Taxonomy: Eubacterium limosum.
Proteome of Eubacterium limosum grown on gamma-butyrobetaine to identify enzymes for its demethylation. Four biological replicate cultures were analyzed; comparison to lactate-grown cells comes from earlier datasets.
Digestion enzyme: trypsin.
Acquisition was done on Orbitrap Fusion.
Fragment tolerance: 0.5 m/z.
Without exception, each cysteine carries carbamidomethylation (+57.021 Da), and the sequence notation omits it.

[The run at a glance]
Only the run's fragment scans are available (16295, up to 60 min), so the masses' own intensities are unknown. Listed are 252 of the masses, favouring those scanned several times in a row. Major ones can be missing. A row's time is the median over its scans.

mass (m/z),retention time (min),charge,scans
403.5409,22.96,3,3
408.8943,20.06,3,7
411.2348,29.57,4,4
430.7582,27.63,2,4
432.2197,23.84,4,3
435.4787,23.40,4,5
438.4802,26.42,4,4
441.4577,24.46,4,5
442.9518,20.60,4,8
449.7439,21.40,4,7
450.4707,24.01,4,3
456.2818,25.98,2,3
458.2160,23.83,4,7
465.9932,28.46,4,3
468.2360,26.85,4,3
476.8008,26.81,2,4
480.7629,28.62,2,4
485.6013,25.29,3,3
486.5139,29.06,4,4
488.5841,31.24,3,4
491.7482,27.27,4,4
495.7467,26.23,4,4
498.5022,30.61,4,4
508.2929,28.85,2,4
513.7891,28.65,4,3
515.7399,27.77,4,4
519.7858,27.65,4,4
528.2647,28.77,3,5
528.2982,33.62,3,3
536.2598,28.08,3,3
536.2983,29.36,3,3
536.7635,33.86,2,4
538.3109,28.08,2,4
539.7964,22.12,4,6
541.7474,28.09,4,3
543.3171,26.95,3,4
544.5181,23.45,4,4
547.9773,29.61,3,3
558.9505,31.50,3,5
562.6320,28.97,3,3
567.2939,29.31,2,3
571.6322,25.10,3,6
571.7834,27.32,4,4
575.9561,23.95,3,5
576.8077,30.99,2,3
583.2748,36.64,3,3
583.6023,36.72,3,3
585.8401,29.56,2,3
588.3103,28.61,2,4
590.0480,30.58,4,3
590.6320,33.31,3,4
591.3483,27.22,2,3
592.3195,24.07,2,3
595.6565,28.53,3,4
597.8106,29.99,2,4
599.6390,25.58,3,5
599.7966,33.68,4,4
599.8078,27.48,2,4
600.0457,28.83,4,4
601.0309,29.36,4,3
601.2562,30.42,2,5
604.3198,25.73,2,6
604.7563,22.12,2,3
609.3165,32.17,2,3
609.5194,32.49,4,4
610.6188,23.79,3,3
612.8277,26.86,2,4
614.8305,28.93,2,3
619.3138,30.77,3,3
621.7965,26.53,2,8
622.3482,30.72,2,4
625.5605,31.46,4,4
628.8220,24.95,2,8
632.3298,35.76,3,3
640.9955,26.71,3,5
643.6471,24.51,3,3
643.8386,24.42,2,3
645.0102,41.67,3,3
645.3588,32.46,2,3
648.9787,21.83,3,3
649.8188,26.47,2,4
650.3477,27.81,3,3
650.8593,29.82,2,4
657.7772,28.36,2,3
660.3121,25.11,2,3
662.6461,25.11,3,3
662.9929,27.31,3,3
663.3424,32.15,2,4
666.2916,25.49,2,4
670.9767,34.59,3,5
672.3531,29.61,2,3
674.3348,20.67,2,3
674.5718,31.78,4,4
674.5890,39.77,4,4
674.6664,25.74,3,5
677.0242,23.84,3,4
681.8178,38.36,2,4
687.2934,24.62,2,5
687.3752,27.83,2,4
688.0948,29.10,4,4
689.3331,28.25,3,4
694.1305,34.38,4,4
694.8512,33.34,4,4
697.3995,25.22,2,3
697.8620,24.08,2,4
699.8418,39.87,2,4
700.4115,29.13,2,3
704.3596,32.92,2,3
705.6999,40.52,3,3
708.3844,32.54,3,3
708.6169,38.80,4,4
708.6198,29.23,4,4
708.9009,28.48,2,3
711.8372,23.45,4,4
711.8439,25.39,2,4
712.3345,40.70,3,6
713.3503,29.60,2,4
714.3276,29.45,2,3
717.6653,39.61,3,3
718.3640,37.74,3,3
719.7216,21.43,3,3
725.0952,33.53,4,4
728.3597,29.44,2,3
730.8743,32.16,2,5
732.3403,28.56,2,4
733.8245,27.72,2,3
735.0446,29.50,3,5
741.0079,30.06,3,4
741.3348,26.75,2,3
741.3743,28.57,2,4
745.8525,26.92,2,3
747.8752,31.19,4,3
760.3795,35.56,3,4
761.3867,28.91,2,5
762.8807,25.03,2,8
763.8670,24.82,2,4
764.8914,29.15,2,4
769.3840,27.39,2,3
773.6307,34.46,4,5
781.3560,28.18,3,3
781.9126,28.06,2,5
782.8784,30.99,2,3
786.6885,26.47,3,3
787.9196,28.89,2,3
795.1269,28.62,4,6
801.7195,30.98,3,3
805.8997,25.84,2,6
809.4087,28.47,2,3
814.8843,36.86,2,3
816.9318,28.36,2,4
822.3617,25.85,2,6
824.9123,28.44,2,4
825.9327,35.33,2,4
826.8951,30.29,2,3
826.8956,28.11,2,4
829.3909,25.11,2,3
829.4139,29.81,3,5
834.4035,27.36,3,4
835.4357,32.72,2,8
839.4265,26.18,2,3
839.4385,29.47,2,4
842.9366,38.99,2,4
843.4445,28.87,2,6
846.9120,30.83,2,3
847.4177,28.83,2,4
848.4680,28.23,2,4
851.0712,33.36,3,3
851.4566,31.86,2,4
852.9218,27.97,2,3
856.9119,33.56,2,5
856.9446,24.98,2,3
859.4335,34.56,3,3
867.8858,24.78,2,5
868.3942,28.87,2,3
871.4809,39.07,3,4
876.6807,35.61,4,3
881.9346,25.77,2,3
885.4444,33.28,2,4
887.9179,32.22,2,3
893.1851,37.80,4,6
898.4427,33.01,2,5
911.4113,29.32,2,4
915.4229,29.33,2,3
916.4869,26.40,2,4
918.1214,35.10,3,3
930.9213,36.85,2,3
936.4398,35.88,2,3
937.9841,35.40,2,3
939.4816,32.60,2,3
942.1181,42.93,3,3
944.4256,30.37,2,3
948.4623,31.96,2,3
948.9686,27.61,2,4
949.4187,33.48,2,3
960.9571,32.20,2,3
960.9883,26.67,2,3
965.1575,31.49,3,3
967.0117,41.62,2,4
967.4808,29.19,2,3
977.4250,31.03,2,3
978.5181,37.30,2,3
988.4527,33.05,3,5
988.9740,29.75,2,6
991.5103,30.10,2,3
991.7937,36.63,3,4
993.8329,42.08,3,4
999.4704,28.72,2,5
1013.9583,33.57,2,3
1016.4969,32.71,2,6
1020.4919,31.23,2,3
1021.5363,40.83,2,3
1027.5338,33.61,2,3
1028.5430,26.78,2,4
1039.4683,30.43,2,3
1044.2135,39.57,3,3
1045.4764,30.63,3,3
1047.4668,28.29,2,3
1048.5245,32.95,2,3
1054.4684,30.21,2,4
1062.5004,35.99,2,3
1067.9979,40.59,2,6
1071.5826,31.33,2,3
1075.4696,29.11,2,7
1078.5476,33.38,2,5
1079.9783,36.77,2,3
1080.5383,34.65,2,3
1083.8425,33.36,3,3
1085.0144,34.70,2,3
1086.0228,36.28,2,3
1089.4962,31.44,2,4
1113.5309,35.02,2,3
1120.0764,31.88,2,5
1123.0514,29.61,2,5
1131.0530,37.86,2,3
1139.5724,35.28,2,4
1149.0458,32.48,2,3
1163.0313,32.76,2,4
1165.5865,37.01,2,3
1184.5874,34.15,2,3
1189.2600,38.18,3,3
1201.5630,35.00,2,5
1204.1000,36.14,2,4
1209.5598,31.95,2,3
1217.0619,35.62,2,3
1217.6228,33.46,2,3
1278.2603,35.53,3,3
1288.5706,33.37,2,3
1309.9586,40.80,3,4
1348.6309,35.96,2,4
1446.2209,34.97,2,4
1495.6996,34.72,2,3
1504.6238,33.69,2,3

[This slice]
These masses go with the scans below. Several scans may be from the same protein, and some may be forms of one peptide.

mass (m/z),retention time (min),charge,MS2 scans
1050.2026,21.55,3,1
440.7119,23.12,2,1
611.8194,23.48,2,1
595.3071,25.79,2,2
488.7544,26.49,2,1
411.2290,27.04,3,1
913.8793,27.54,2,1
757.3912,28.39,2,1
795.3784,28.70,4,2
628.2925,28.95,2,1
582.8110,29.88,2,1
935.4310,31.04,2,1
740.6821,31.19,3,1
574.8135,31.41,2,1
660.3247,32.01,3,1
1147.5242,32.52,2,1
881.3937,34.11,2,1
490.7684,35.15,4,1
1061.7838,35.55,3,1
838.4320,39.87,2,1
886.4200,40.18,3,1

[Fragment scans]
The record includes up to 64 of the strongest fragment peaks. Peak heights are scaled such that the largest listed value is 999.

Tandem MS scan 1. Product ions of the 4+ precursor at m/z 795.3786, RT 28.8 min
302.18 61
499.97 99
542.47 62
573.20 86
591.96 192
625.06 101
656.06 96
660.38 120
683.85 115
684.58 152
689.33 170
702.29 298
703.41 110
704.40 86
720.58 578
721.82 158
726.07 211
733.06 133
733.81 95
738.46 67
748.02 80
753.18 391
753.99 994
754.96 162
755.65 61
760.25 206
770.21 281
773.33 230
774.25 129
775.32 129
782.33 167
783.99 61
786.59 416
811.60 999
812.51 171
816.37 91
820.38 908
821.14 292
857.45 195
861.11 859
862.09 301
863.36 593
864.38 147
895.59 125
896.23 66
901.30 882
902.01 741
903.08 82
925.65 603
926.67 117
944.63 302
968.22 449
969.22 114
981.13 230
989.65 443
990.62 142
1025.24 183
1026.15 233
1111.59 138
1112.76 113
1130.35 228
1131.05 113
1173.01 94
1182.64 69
Peptide call: no reliable match

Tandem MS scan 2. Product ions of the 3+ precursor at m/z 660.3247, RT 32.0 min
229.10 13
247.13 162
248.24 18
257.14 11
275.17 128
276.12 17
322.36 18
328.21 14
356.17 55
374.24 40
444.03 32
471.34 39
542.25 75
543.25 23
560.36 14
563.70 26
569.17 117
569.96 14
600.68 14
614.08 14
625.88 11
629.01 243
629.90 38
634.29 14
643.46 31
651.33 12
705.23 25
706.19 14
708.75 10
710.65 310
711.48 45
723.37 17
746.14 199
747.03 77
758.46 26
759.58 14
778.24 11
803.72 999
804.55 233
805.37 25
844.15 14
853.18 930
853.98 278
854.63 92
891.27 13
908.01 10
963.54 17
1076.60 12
Peptide call: no reliable match

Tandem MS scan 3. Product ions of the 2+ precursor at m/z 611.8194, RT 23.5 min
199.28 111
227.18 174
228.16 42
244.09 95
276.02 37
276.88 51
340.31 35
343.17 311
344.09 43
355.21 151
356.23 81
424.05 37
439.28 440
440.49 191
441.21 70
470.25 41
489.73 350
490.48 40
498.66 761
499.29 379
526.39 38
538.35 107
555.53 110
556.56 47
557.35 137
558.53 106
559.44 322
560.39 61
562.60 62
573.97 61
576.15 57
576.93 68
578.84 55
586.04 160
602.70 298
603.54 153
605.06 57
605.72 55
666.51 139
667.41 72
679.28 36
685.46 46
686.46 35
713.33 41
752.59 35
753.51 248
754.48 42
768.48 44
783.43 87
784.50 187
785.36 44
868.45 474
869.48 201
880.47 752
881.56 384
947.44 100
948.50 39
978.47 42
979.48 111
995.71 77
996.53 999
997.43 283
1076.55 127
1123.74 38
Peptide call: ILQDSGAVYEK
Reliability: secure
Protein: Arginine--tRNA ligase (argS, A0AAC9QSX0)
Assignments: 199.28: a2 | 227.18: b2 | 355.21: b3 | 439.28: y3 | 470.25: b4 | 498.66: y9++ | 538.35: y4 | 555.53: y10++ | 557.35: b5 | 602.70: precursor-H2O++ | 666.51: y6 | 685.46: b7 | 753.51: y7 | 754.48: y7 13C | 784.50: b8 | 785.36: b8 13C | 868.45: y8 | 869.48: y8 13C | 947.44: b9 | 948.50: b9 13C | 978.47: y9-H2O | 979.48: y9-NH3 | 996.53: y9 | 997.43: y9 13C | 1076.55: b10

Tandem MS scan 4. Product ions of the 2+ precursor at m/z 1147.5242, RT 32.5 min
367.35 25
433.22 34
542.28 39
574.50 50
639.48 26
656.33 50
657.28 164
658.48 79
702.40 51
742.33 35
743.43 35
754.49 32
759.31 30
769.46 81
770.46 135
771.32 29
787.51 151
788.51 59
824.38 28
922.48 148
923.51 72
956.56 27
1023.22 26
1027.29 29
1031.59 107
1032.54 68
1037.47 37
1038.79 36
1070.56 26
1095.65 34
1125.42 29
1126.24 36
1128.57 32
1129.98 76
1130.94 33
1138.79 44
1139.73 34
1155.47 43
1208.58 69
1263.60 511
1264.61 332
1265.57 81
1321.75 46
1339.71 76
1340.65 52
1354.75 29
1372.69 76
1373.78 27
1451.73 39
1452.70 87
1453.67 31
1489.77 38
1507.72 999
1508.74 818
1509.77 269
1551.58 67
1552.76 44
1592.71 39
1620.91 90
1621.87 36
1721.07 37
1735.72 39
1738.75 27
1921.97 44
Peptide call: QLMGEDIPFPEDGYQGNDIR
Reliability: secure
Protein: Arginine--tRNA ligase (argS, A0AAC9QSX0)
Assignments: 542.28: b5-NH3 | 574.50: y5 | 656.33: b6-H2O | 657.28: b6-NH3 | 658.48: b6-NH3 13C | 702.40: y6 | 754.49: y13++ | 769.46: b7-H2O | 770.46: b7-NH3 | 771.32: b7-NH3 13C | 787.51: b7 | 788.51: b7 13C | 922.48: y8 | 923.51: y8 13C | 1031.59: b9 | 1032.54: b9 13C | 1037.47: y9 | 1128.57: b10 | 1263.60: y11 | 1264.61: y11 13C | 1354.75: b12-H2O | 1372.69: b12 | 1373.78: b12 13C | 1489.77: y13-H2O | 1507.72: y13 | 1508.74: y13 13C | 1592.71: b14 | 1620.91: y14 | 1621.87: y14 13C | 1735.72: y15 | 1921.97: y17

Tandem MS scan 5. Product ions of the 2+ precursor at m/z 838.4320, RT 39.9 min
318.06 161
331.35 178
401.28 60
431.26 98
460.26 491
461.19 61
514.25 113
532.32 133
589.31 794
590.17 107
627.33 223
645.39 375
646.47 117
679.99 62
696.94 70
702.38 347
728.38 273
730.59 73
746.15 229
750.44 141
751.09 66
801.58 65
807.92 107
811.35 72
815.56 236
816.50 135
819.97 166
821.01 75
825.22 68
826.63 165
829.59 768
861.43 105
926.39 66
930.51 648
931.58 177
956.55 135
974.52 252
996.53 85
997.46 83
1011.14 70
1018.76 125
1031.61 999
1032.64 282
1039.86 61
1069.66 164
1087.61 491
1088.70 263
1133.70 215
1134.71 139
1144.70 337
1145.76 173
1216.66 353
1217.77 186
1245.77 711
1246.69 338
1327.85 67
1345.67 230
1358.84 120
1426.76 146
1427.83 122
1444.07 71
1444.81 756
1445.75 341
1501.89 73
Peptide call: GEMITLTDLIEEVGR
Reliability: secure
Protein: Arginine--tRNA ligase (argS, A0AAC9QSX0)
Assignments: 318.06: b3 | 331.35: y3 | 431.26: b4 | 460.26: y4 | 461.19: y4 13C | 514.25: b5-H2O | 532.32: b5 | 589.31: y5 | 590.17: y5 13C | 627.33: b6-H2O | 645.39: b6 | 646.47: b6 13C | 679.99: y12++ | 702.38: y6 | 728.38: b7-H2O | 815.56: y7 | 816.50: y7 13C | 829.59: precursor-H2O++ | 861.43: b8 | 930.51: y8 | 931.58: y8 13C | 956.55: b9-H2O | 974.52: b9 | 1031.61: y9 | 1032.64: y9 13C | 1069.66: b10-H2O | 1087.61: b10 | 1088.70: b10 13C | 1144.70: y10 | 1145.76: y10 13C | 1216.66: b11 | 1217.77: b11 13C | 1245.77: y11 | 1246.69: y11 13C | 1327.85: b12-H2O | 1345.67: b12 | 1358.84: y12 | 1426.76: b13-H2O | 1427.83: b13-H2O 13C | 1444.81: b13 | 1445.75: b13 13C | 1501.89: b14

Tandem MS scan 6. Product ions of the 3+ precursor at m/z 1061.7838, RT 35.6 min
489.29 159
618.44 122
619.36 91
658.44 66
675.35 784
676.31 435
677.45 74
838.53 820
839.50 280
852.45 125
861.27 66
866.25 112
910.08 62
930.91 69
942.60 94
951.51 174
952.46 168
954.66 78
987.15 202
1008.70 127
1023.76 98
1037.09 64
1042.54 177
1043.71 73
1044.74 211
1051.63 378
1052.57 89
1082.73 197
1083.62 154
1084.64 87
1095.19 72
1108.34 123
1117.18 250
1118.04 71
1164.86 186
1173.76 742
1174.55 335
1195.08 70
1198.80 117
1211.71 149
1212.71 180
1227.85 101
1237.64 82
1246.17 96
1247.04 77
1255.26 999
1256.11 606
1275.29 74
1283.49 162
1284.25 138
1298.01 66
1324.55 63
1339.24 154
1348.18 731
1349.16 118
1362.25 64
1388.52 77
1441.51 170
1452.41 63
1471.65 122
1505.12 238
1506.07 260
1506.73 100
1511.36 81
Peptide call: LEYDEDDQGGKDYSDELEMLYGEWQR
Reliability: secure
Protein: GIY-YIG nuclease family protein (PTZ04_08985, A0ABT5UN80)
Assignments: 489.29: y3 | 618.44: y4 | 675.35: y5 | 676.31: y5 13C | 838.53: y6 | 839.50: y6 13C | 866.25: b15++ | 910.08: y14++ | 951.51: y7 | 987.15: b17++ | 1042.54: b18-H2O++ | 1051.63: b18++ | 1117.18: b19++ | 1173.76: b20++ | 1211.71: y9 | 1246.17: b21-H2O++ | 1255.26: b21++ | 1283.49: b22++ | 1324.55: y10 | 1339.24: b23-H2O++ | 1348.18: b23++ | 1441.51: b24++ | 1505.12: b25++

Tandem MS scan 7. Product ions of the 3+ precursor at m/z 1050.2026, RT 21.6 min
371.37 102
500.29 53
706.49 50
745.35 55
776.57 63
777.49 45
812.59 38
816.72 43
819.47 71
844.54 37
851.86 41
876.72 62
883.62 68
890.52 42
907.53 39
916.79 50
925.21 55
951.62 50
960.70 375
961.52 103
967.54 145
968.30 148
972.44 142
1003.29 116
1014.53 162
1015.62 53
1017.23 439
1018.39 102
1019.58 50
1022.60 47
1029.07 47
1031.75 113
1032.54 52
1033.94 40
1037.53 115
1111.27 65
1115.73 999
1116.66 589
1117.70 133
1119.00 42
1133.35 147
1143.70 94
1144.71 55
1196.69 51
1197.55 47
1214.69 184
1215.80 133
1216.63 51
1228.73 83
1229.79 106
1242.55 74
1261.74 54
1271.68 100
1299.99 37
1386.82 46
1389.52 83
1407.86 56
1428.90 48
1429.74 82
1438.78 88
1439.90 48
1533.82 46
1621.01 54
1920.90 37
Peptide call: ALIAASVDAAMEAGDFSVEALPEIYLEVPR at M+1
Reliability: secure
Protein: Arginine--tRNA ligase (argS, A0AAC9QSX0)
Assignments: 371.37: y3 | 500.29: y4 | 776.57: y6 | 812.59: b9 | 883.62: b10 | 925.21: b19++ | 951.62: b20-H2O++ | 960.70: b20++ | 967.54: y17++ | 1003.29: y18++ | 1014.53: b11 | 1015.62: b11 13C | 1017.23: b21++ | 1115.73: y9 | 1116.66: y9 13C | 1133.35: y20++ | 1143.70: b12 | 1144.71: b12 13C | 1196.69: b13-H2O | 1197.55: b13-H2O 13C | 1214.69: b13 | 1215.80: b13 13C | 1228.73: y10 | 1261.74: y23++ | 1271.68: b14 | 1386.82: b15 | 1389.52: b27++ | 1428.90: y12 | 1429.74: b28-H2O++ | 1438.78: b28++ | 1533.82: b16 | 1621.01: b17

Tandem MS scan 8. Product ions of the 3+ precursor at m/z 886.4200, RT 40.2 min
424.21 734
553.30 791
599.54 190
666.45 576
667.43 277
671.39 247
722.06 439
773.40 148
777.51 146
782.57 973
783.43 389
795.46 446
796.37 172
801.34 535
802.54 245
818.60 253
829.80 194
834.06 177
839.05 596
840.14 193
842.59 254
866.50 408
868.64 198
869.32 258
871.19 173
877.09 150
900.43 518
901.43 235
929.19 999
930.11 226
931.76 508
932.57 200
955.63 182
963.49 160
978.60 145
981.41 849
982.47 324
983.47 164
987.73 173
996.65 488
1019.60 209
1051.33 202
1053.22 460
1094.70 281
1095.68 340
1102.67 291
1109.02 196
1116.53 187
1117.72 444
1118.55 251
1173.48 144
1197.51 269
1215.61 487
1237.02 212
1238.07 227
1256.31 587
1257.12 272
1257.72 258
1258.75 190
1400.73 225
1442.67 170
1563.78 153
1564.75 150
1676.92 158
Peptide call: AIEDEGSVVDTVGQYLDAELENYK
Reliability: secure
Protein: DUF881 domain-containing protein (PTZ04_06635, A0ABT5UQX1)
Assignments: 424.21: y3 | 553.30: y4 | 599.54: b12-H2O++ | 666.45: y5 | 667.43: y5 13C | 722.06: y12++ | 773.40: a8 or b15-H2O++ | 782.57: b15++ | 795.46: y6 | 796.37: y6 13C | 801.34: b8 | 839.05: b16++ | 866.50: y7 | 900.43: b9 | 901.43: b9 13C | 929.19: y16++ | 931.76: b18++ | 963.49: y8-H2O | 978.60: y17++ | 981.41: y8 | 982.47: y8 13C | 987.73: b19-H2O++ | 996.65: b19++ | 1053.22: b20++ | 1094.70: y9 | 1116.53: b11 | 1117.72: b21++ | 1215.61: b12 | 1237.02: y22++ | 1256.31: b23++ | 1257.72: y10 | 1258.75: y10 13C | 1400.73: b14 | 1442.67: y12 | 1563.78: b15 | 1564.75: b15 13C | 1676.92: b16

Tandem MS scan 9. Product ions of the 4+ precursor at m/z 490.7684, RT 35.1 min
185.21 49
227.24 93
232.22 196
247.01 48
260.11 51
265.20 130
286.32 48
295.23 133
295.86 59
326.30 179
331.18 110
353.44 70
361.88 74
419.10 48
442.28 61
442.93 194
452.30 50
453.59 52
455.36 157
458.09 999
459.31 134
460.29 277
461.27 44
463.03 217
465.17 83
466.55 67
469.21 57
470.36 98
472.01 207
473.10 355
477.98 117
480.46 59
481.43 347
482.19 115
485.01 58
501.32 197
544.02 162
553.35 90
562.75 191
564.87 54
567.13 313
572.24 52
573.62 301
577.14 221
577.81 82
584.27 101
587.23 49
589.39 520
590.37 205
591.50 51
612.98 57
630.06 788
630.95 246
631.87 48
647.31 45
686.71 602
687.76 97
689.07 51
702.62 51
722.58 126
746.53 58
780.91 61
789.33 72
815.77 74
Compared with scan 5, this peptide measures about 284.20 Da heavier. Shared peaks include scan 5's y3, y4, y5 and y6.
Peptide call: RKGEMITLTDLIEEVGR
Reliability: probable
Protein: Arginine--tRNA ligase (argS, A0AAC9QSX0)
Assignments: 232.22: y2 | 295.23: y5++ | 331.18: y3 | 442.28: y4-H2O | 458.09: b12+++ | 460.29: y4 | 461.27: y4 13C | 501.32: b13+++ | 573.62: b10++ | 584.27: b5-H2O | 589.39: y5 | 590.37: y5 13C | 630.06: b11++ | 686.71: b12++ | 702.62: y6

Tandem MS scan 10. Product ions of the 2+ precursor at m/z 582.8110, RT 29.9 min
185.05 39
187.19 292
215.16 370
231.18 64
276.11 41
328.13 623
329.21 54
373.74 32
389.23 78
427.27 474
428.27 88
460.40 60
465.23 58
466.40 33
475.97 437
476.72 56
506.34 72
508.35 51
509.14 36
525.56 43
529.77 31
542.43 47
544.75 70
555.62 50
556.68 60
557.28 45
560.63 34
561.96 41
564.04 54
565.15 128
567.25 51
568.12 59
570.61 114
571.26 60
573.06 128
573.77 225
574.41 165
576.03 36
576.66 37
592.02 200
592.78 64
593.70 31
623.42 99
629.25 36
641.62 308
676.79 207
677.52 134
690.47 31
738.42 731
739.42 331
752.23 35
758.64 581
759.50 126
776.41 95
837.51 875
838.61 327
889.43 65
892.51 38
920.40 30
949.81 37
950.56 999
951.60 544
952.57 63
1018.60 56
Peptide call: DVLVDYALEK
Reliability: secure
Protein: Arginine--tRNA ligase (argS, A0AAC9QSX0)
Assignments: 187.19: a2 | 215.16: b2 | 276.11: y2 | 328.13: b3 | 389.23: y3 | 427.27: b4 | 428.27: b4 13C | 460.40: y4 | 475.97: y8++ | 542.43: b5 | 573.77: precursor-H2O++ | 623.42: y5 | 738.42: y6 | 739.42: y6 13C | 776.41: b7 | 837.51: y7 | 838.61: y7 13C | 889.43: b8 | 950.56: y8 | 951.60: y8 13C | 1018.60: b9

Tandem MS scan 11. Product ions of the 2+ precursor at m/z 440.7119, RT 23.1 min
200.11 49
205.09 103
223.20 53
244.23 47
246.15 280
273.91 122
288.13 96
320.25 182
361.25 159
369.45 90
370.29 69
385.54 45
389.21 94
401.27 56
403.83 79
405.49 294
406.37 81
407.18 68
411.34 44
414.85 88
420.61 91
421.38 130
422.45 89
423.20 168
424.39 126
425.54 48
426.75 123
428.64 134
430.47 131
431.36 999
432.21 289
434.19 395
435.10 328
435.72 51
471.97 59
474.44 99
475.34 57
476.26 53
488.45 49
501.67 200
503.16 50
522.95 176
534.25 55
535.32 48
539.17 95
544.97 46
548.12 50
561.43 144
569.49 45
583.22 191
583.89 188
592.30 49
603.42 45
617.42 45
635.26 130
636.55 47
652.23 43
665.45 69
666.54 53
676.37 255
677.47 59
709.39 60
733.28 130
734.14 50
Peptide call: FGDSLDAR
Reliability: secure
Protein: Arginine--tRNA ligase (argS, A0AAC9QSX0)
Assignments: 205.09: b2 | 246.15: y2 | 320.25: b3 | 361.25: y3 | 389.21: b4-H2O | 431.36: precursor-H2O++ | 474.44: y4 | 561.43: y5 | 617.42: b6-H2O | 635.26: b6 | 676.37: y6 | 677.47: y6 13C | 733.28: y7 | 734.14: y7 13C

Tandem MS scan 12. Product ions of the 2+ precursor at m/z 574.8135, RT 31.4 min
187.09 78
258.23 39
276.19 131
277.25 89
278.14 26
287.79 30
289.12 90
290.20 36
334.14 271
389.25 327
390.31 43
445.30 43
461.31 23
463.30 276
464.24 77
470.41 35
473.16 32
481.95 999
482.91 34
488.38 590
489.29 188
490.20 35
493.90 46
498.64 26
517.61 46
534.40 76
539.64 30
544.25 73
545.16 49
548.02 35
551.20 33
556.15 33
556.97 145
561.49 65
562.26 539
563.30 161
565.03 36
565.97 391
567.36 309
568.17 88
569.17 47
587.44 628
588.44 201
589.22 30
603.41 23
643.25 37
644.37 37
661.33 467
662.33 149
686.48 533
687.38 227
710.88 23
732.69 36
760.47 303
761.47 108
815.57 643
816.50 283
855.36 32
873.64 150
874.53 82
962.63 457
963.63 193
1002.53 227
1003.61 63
Peptide call: DAFEVVVLEK
Reliability: secure
Protein: GIY-YIG nuclease family protein (PTZ04_08985, A0ABT5UN80)
Assignments: 187.09: b2 | 258.23: y2-H2O | 276.19: y2 | 334.14: b3 | 389.25: y3 | 390.31: y3 13C | 445.30: b4-H2O | 463.30: b4 | 464.24: b4 13C | 470.41: y4-H2O | 481.95: y8++ | 488.38: y4 | 489.29: y4 13C | 544.25: b5-H2O | 562.26: b5 | 563.30: b5 13C | 565.97: precursor-H2O++ | 587.44: y5 | 588.44: y5 13C | 661.33: b6 | 662.33: b6 13C | 686.48: y6 | 687.38: y6 13C | 760.47: b7 | 761.47: b7 13C | 815.57: y7 | 816.50: y7 13C | 873.64: b8 | 874.53: b8 13C | 962.63: y8 | 963.63: y8 13C | 1002.53: b9 | 1003.61: b9 13C

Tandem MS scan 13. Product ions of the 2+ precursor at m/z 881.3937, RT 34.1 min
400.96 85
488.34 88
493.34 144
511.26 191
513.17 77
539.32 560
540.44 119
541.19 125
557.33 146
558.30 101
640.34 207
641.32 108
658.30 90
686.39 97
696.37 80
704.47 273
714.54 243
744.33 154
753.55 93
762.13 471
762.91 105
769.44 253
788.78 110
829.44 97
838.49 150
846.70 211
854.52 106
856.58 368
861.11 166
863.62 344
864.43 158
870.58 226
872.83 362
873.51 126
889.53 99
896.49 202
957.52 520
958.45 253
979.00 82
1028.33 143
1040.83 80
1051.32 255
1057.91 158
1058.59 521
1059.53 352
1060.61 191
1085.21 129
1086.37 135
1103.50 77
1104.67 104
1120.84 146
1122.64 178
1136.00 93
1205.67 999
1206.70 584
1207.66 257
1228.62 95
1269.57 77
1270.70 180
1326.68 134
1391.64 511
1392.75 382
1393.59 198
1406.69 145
Peptide call: EGALWFTTSEFGCEK
Reliability: secure
Protein: Arginine--tRNA ligase (argS, A0AAC9QSX0)
Assignments: 493.34: y4 | 539.32: b5-H2O | 540.44: b5-H2O 13C | 557.33: b5 | 640.34: y5 | 641.32: y5 13C | 686.39: b6-H2O | 696.37: y11++ | 704.47: b6 | 769.44: y6 | 838.49: y7-H2O | 856.58: y7 | 872.83: precursor-H2O++ | 957.52: y8 | 958.45: y8 13C | 1058.59: y9 | 1059.53: y9 13C | 1104.67: b10-H2O | 1122.64: b10 | 1205.67: y10 | 1206.70: y10 13C | 1269.57: b11 | 1326.68: b12 | 1391.64: y11 | 1392.75: y11 13C

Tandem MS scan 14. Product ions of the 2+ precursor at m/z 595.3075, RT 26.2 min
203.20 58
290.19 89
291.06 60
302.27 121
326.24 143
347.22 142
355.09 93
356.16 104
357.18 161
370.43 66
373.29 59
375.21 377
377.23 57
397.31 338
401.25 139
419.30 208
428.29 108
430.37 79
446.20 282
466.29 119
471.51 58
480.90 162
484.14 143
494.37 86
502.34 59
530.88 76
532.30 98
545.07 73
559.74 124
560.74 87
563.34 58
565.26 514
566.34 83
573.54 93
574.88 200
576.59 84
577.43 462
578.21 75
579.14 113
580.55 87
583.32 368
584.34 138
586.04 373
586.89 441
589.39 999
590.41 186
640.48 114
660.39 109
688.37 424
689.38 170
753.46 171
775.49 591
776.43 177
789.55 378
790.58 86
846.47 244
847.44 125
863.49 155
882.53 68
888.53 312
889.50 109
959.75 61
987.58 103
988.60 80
Peptide call: ETLASVGLEDR
Reliability: secure
Protein: ABC transporter ATP-binding protein (PTZ04_02655, A0ABT5UJQ7)
Assignments: 203.20: a2 | 290.19: y2 | 326.24: b3-H2O | 397.31: b4-H2O | 401.25: y3-H2O | 419.30: y3 | 471.51: y9-H2O++ | 502.34: b5 | 530.88: y10++ | 532.30: y4 | 583.32: b6-H2O | 584.34: b6-H2O 13C | 586.04: precursor-H2O++ | 589.39: y5 | 590.41: y5 13C | 640.48: b7-H2O | 688.37: y6 | 689.38: y6 13C | 753.46: b8-H2O | 775.49: y7 | 776.43: y7 13C | 846.47: y8 | 847.44: y8 13C | 882.53: b9-H2O | 987.58: a10

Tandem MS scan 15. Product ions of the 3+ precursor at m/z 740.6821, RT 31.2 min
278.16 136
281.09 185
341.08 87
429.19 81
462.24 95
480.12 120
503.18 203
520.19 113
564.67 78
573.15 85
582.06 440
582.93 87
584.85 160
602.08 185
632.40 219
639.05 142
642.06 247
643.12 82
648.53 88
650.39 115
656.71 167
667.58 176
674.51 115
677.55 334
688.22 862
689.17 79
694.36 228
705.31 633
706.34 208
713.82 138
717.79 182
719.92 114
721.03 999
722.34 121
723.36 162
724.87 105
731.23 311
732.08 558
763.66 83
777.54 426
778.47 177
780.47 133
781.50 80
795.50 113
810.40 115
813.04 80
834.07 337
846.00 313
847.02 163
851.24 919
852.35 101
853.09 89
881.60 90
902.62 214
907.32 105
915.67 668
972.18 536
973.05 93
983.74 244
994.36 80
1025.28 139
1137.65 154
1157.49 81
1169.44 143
Peptide call: YNLEFISANPTGPMHMGNAR
Reliability: probable
Protein: Arginine--tRNA ligase (argS, A0AAC9QSX0)
Assignments: 278.16: b2 | 503.18: b4-NH3 | 520.19: b4 | 584.85: y11++ | 642.06: y12++ | 648.53: y18+++ | 677.55: y13++ | 721.03: y14++ | 777.54: y15++ | 780.47: b6 | 781.50: b6 13C | 851.24: y16++ | 902.62: b16++ | 915.67: y17++ | 972.18: y18++

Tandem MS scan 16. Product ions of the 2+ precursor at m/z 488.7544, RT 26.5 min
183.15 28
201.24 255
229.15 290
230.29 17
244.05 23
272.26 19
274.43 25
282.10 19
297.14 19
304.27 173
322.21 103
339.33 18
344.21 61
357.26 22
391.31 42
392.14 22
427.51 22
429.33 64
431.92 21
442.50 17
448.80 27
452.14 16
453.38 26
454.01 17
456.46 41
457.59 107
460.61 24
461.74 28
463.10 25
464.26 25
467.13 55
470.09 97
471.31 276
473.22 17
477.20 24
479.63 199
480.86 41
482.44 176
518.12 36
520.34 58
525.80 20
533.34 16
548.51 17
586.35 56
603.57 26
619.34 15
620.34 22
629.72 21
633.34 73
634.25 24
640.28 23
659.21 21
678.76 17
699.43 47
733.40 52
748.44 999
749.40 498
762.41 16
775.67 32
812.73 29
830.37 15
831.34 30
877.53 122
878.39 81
Peptide call: VEDIELMK
Reliability: secure
Protein: Arginine--tRNA ligase (argS, A0AAC9QSX0)
Assignments: 201.24: a2 | 229.15: b2 | 344.21: b3 | 391.31: y3 | 429.33: a4 | 479.63: precursor-H2O++ | 520.34: y4 | 586.35: b5 | 633.34: y5 | 634.25: y5 13C | 699.43: b6 | 748.44: y6 | 749.40: y6 13C | 877.53: y7 | 878.39: y7 13C

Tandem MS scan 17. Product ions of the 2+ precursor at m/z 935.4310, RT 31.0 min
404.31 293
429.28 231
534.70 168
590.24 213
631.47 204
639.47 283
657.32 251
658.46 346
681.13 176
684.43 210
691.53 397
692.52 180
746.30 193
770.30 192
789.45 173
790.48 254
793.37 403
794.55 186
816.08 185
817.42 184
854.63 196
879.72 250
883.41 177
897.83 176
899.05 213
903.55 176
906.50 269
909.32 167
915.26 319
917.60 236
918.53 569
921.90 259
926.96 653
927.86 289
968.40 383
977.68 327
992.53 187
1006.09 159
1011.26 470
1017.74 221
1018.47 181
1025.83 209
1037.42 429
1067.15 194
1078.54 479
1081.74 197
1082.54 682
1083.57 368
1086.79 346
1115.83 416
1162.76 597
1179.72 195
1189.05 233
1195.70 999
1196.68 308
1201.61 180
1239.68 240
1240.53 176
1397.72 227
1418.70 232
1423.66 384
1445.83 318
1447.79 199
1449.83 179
Peptide call: EMSVDILNNYTDAGAEK
Reliability: secure
Protein: ADP-ribose pyrophosphatase (B2M23_07395, A0AAC9QT93)
Assignments: 404.31: y4 | 429.28: b4-H2O | 590.24: y6 | 657.32: b6-H2O | 691.53: y7 | 692.52: y7 13C | 770.30: b7-H2O | 854.63: y8 | 968.40: y9 | 1082.54: y10 | 1083.57: y10 13C | 1179.72: b10 | 1195.70: y11 | 1196.68: y11 13C | 1423.66: y13 | 1449.83: b13-NH3

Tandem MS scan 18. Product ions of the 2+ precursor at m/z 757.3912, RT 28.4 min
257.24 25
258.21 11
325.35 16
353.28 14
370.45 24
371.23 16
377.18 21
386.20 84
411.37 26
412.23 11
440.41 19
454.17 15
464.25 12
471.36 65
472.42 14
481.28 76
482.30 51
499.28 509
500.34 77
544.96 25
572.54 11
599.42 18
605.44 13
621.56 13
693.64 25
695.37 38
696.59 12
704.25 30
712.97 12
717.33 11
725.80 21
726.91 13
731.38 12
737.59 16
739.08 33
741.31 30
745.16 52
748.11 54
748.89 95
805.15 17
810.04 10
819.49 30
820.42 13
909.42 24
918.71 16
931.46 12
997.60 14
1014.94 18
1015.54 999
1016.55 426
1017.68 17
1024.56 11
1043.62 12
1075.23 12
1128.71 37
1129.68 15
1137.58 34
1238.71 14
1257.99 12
Peptide call: GAQEIPVDVDITEK
Reliability: secure
Protein: DUF1980 domain-containing protein (B2M23_01015, A0AAC9W1T7)
Assignments: 257.24: b3 | 377.18: y3 | 386.20: b4 | 471.36: a5 | 481.28: b5-H2O | 499.28: b5 | 500.34: b5 13C | 693.64: y12++ | 695.37: b7 | 704.25: y6 | 819.49: y7 | 820.42: y7 13C | 909.42: b9 | 1015.54: y9 | 1016.55: y9 13C | 1128.71: y10 | 1129.68: y10 13C | 1137.58: b11

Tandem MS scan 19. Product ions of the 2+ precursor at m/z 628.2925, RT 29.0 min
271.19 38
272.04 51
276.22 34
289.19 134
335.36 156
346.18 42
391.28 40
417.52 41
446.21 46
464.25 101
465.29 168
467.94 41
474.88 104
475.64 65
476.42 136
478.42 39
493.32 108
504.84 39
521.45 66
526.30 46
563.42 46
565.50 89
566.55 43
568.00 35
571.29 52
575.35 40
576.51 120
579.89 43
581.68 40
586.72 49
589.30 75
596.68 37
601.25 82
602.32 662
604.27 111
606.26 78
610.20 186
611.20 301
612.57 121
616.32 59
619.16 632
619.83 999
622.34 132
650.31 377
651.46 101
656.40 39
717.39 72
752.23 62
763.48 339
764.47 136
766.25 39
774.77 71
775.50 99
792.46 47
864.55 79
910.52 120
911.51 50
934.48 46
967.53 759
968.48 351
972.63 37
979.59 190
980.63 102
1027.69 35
Peptide call: CQGFIWESTK
Reliability: secure
Protein: Pyridoxal 5'-phosphate synthase subunit PdxT (pdxT, A0ABT5UTQ0)
Assignments: 271.19: b2-H2O | 272.04: b2-NH3 | 289.19: b2 | 335.36: y3 | 346.18: b3 | 446.21: y4-H2O | 464.25: y4 | 465.29: a4 | 493.32: b4 | 589.30: b5-NH3 | 606.26: b5 | 619.16: precursor-H2O++ | 650.31: y5 | 651.46: y5 13C | 763.48: y6 | 764.47: y6 13C | 792.46: b6 | 910.52: y7 | 911.51: y7 13C | 967.53: y8 | 968.48: y8 13C

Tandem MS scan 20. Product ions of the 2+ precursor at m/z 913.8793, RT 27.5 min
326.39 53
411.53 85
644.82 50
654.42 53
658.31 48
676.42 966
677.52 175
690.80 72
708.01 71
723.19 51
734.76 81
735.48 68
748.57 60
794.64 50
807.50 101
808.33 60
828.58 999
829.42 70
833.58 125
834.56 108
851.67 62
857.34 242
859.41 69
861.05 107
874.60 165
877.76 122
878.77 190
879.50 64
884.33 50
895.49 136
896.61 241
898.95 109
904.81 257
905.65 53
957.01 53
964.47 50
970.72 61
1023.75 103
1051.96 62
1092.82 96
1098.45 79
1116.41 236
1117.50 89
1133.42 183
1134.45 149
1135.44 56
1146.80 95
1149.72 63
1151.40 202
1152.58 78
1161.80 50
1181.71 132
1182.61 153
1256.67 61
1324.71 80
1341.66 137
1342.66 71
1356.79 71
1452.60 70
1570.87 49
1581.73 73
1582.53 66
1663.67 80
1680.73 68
Peptide call: NGPGCCGTDTMPGFEVK
Reliability: secure
Protein: DUF1980 domain-containing protein (B2M23_01015, A0AAC9W1T7)
Assignments: 676.42: y6 | 677.52: y6 13C | 807.50: y7 | 808.33: y7 13C | 828.58: y15++ | 857.34: y16++ | 904.81: precursor-H2O++ | 1023.75: y9 | 1133.42: b11-H2O | 1151.40: b11 | 1152.58: b11 13C | 1181.71: y11 | 1324.71: y12-NH3 | 1341.66: y12 | 1342.66: y12 13C | 1452.60: b14 | 1581.73: b15 | 1582.53: b15 13C | 1663.67: b16-NH3 | 1680.73: b16

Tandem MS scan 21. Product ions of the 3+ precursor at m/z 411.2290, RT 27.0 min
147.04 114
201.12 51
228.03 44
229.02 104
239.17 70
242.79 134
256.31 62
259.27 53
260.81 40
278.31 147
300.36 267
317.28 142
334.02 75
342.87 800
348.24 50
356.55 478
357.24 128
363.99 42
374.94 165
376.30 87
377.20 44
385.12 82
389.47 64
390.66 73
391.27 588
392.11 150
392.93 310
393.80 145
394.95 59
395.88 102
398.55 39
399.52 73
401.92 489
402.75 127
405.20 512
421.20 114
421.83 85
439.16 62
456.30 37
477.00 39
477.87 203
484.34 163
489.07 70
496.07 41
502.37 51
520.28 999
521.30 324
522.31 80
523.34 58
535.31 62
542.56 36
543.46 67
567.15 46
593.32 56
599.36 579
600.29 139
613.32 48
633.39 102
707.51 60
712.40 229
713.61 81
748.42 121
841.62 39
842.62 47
Compared with scan 16, the neutral mass is about 255.17 Da heavier. The peaks in common include scan 16's y3, y4, y5 and y6. Moved by the same mass: that scan's b2 to 484.34 (b4 here), b3 to 599.36 (b5 here).
Peptide call: VRVEDIELMK
Reliability: secure
Protein: Arginine--tRNA ligase (argS, A0AAC9QSX0)
Assignments: 147.04: y1 | 239.17: b2-NH3 | 242.79: b4++ | 256.31: b2 | 278.31: y2 | 300.36: b5++ | 317.28: y5++ | 356.55: b6++ | 374.94: y6++ | 391.27: y3 | 392.11: y3 13C | 405.20: precursor-H2O+++ | 421.20: b7++ | 439.16: y7++ | 456.30: a4 | 477.87: b8++ | 484.34: b4 | 502.37: y4-H2O | 520.28: y4 | 521.30: y4 13C | 543.46: b9++ | 599.36: b5 | 600.29: b5 13C | 633.39: y5 | 712.40: b6 | 748.42: y6

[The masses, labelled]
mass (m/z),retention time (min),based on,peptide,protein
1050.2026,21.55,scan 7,ALIAASVDAAMEAGDFSVEALPEIYLEVPR at M+1,argS
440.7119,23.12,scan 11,FGDSLDAR,argS
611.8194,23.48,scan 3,ILQDSGAVYEK,argS
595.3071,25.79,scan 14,ETLASVGLEDR,ABC transporter ATP-binding protein (A0ABT5UJQ7)
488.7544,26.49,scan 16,VEDIELMK,argS
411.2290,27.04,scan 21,VRVEDIELMK,argS
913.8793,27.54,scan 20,NGPGCCGTDTMPGFEVK,DUF1980 domain-containing protein (A0AAC9W1T7)
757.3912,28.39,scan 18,GAQEIPVDVDITEK,DUF1980 domain-containing protein (A0AAC9W1T7)
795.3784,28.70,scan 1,unknown,-
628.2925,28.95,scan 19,CQGFIWESTK,pdxT
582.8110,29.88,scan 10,DVLVDYALEK,argS
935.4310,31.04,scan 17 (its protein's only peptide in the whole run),EMSVDILNNYTDAGAEK,ADP-ribose pyrophosphatase (A0AAC9QT93) (rests on one peptide)
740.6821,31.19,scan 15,YNLEFISANPTGPMHMGNAR,argS
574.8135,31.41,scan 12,DAFEVVVLEK,GIY-YIG nuclease family protein (A0ABT5UN80)
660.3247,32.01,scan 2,unknown,-
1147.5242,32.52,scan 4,QLMGEDIPFPEDGYQGNDIR,argS
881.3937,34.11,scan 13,EGALWFTTSEFGCEK,argS
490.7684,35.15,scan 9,RKGEMITLTDLIEEVGR,argS
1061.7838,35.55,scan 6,LEYDEDDQGGKDYSDELEMLYGEWQR,GIY-YIG nuclease family protein (A0ABT5UN80)
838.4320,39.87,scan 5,GEMITLTDLIEEVGR,argS
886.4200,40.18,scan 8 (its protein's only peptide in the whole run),AIEDEGSVVDTVGQYLDAELENYK,DUF881 domain-containing protein (A0ABT5UQX1) (rests on one peptide)

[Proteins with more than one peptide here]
- Scans 3, 4, 5, 7, 9, 10, 11, 13, 15, 16 and 21: 11 peptides of Arginine--tRNA ligase (argS, A0AAC9QSX0). These scans cover residues 13-42, 128-147, 182-189, 192-211, 240-249, 286-311, 395-411 and 526-535 of its 563 residues.
- Scans 6 and 12: 2 peptides of GIY-YIG nuclease family protein (PTZ04_08985, A0ABT5UN80). These scans cover residues 73-108 of its 118 residues.
- Scans 18 and 20: 2 peptides of DUF1980 domain-containing protein (B2M23_01015, A0AAC9W1T7). These scans cover residues 44-57 and 102-118 of its 167 residues.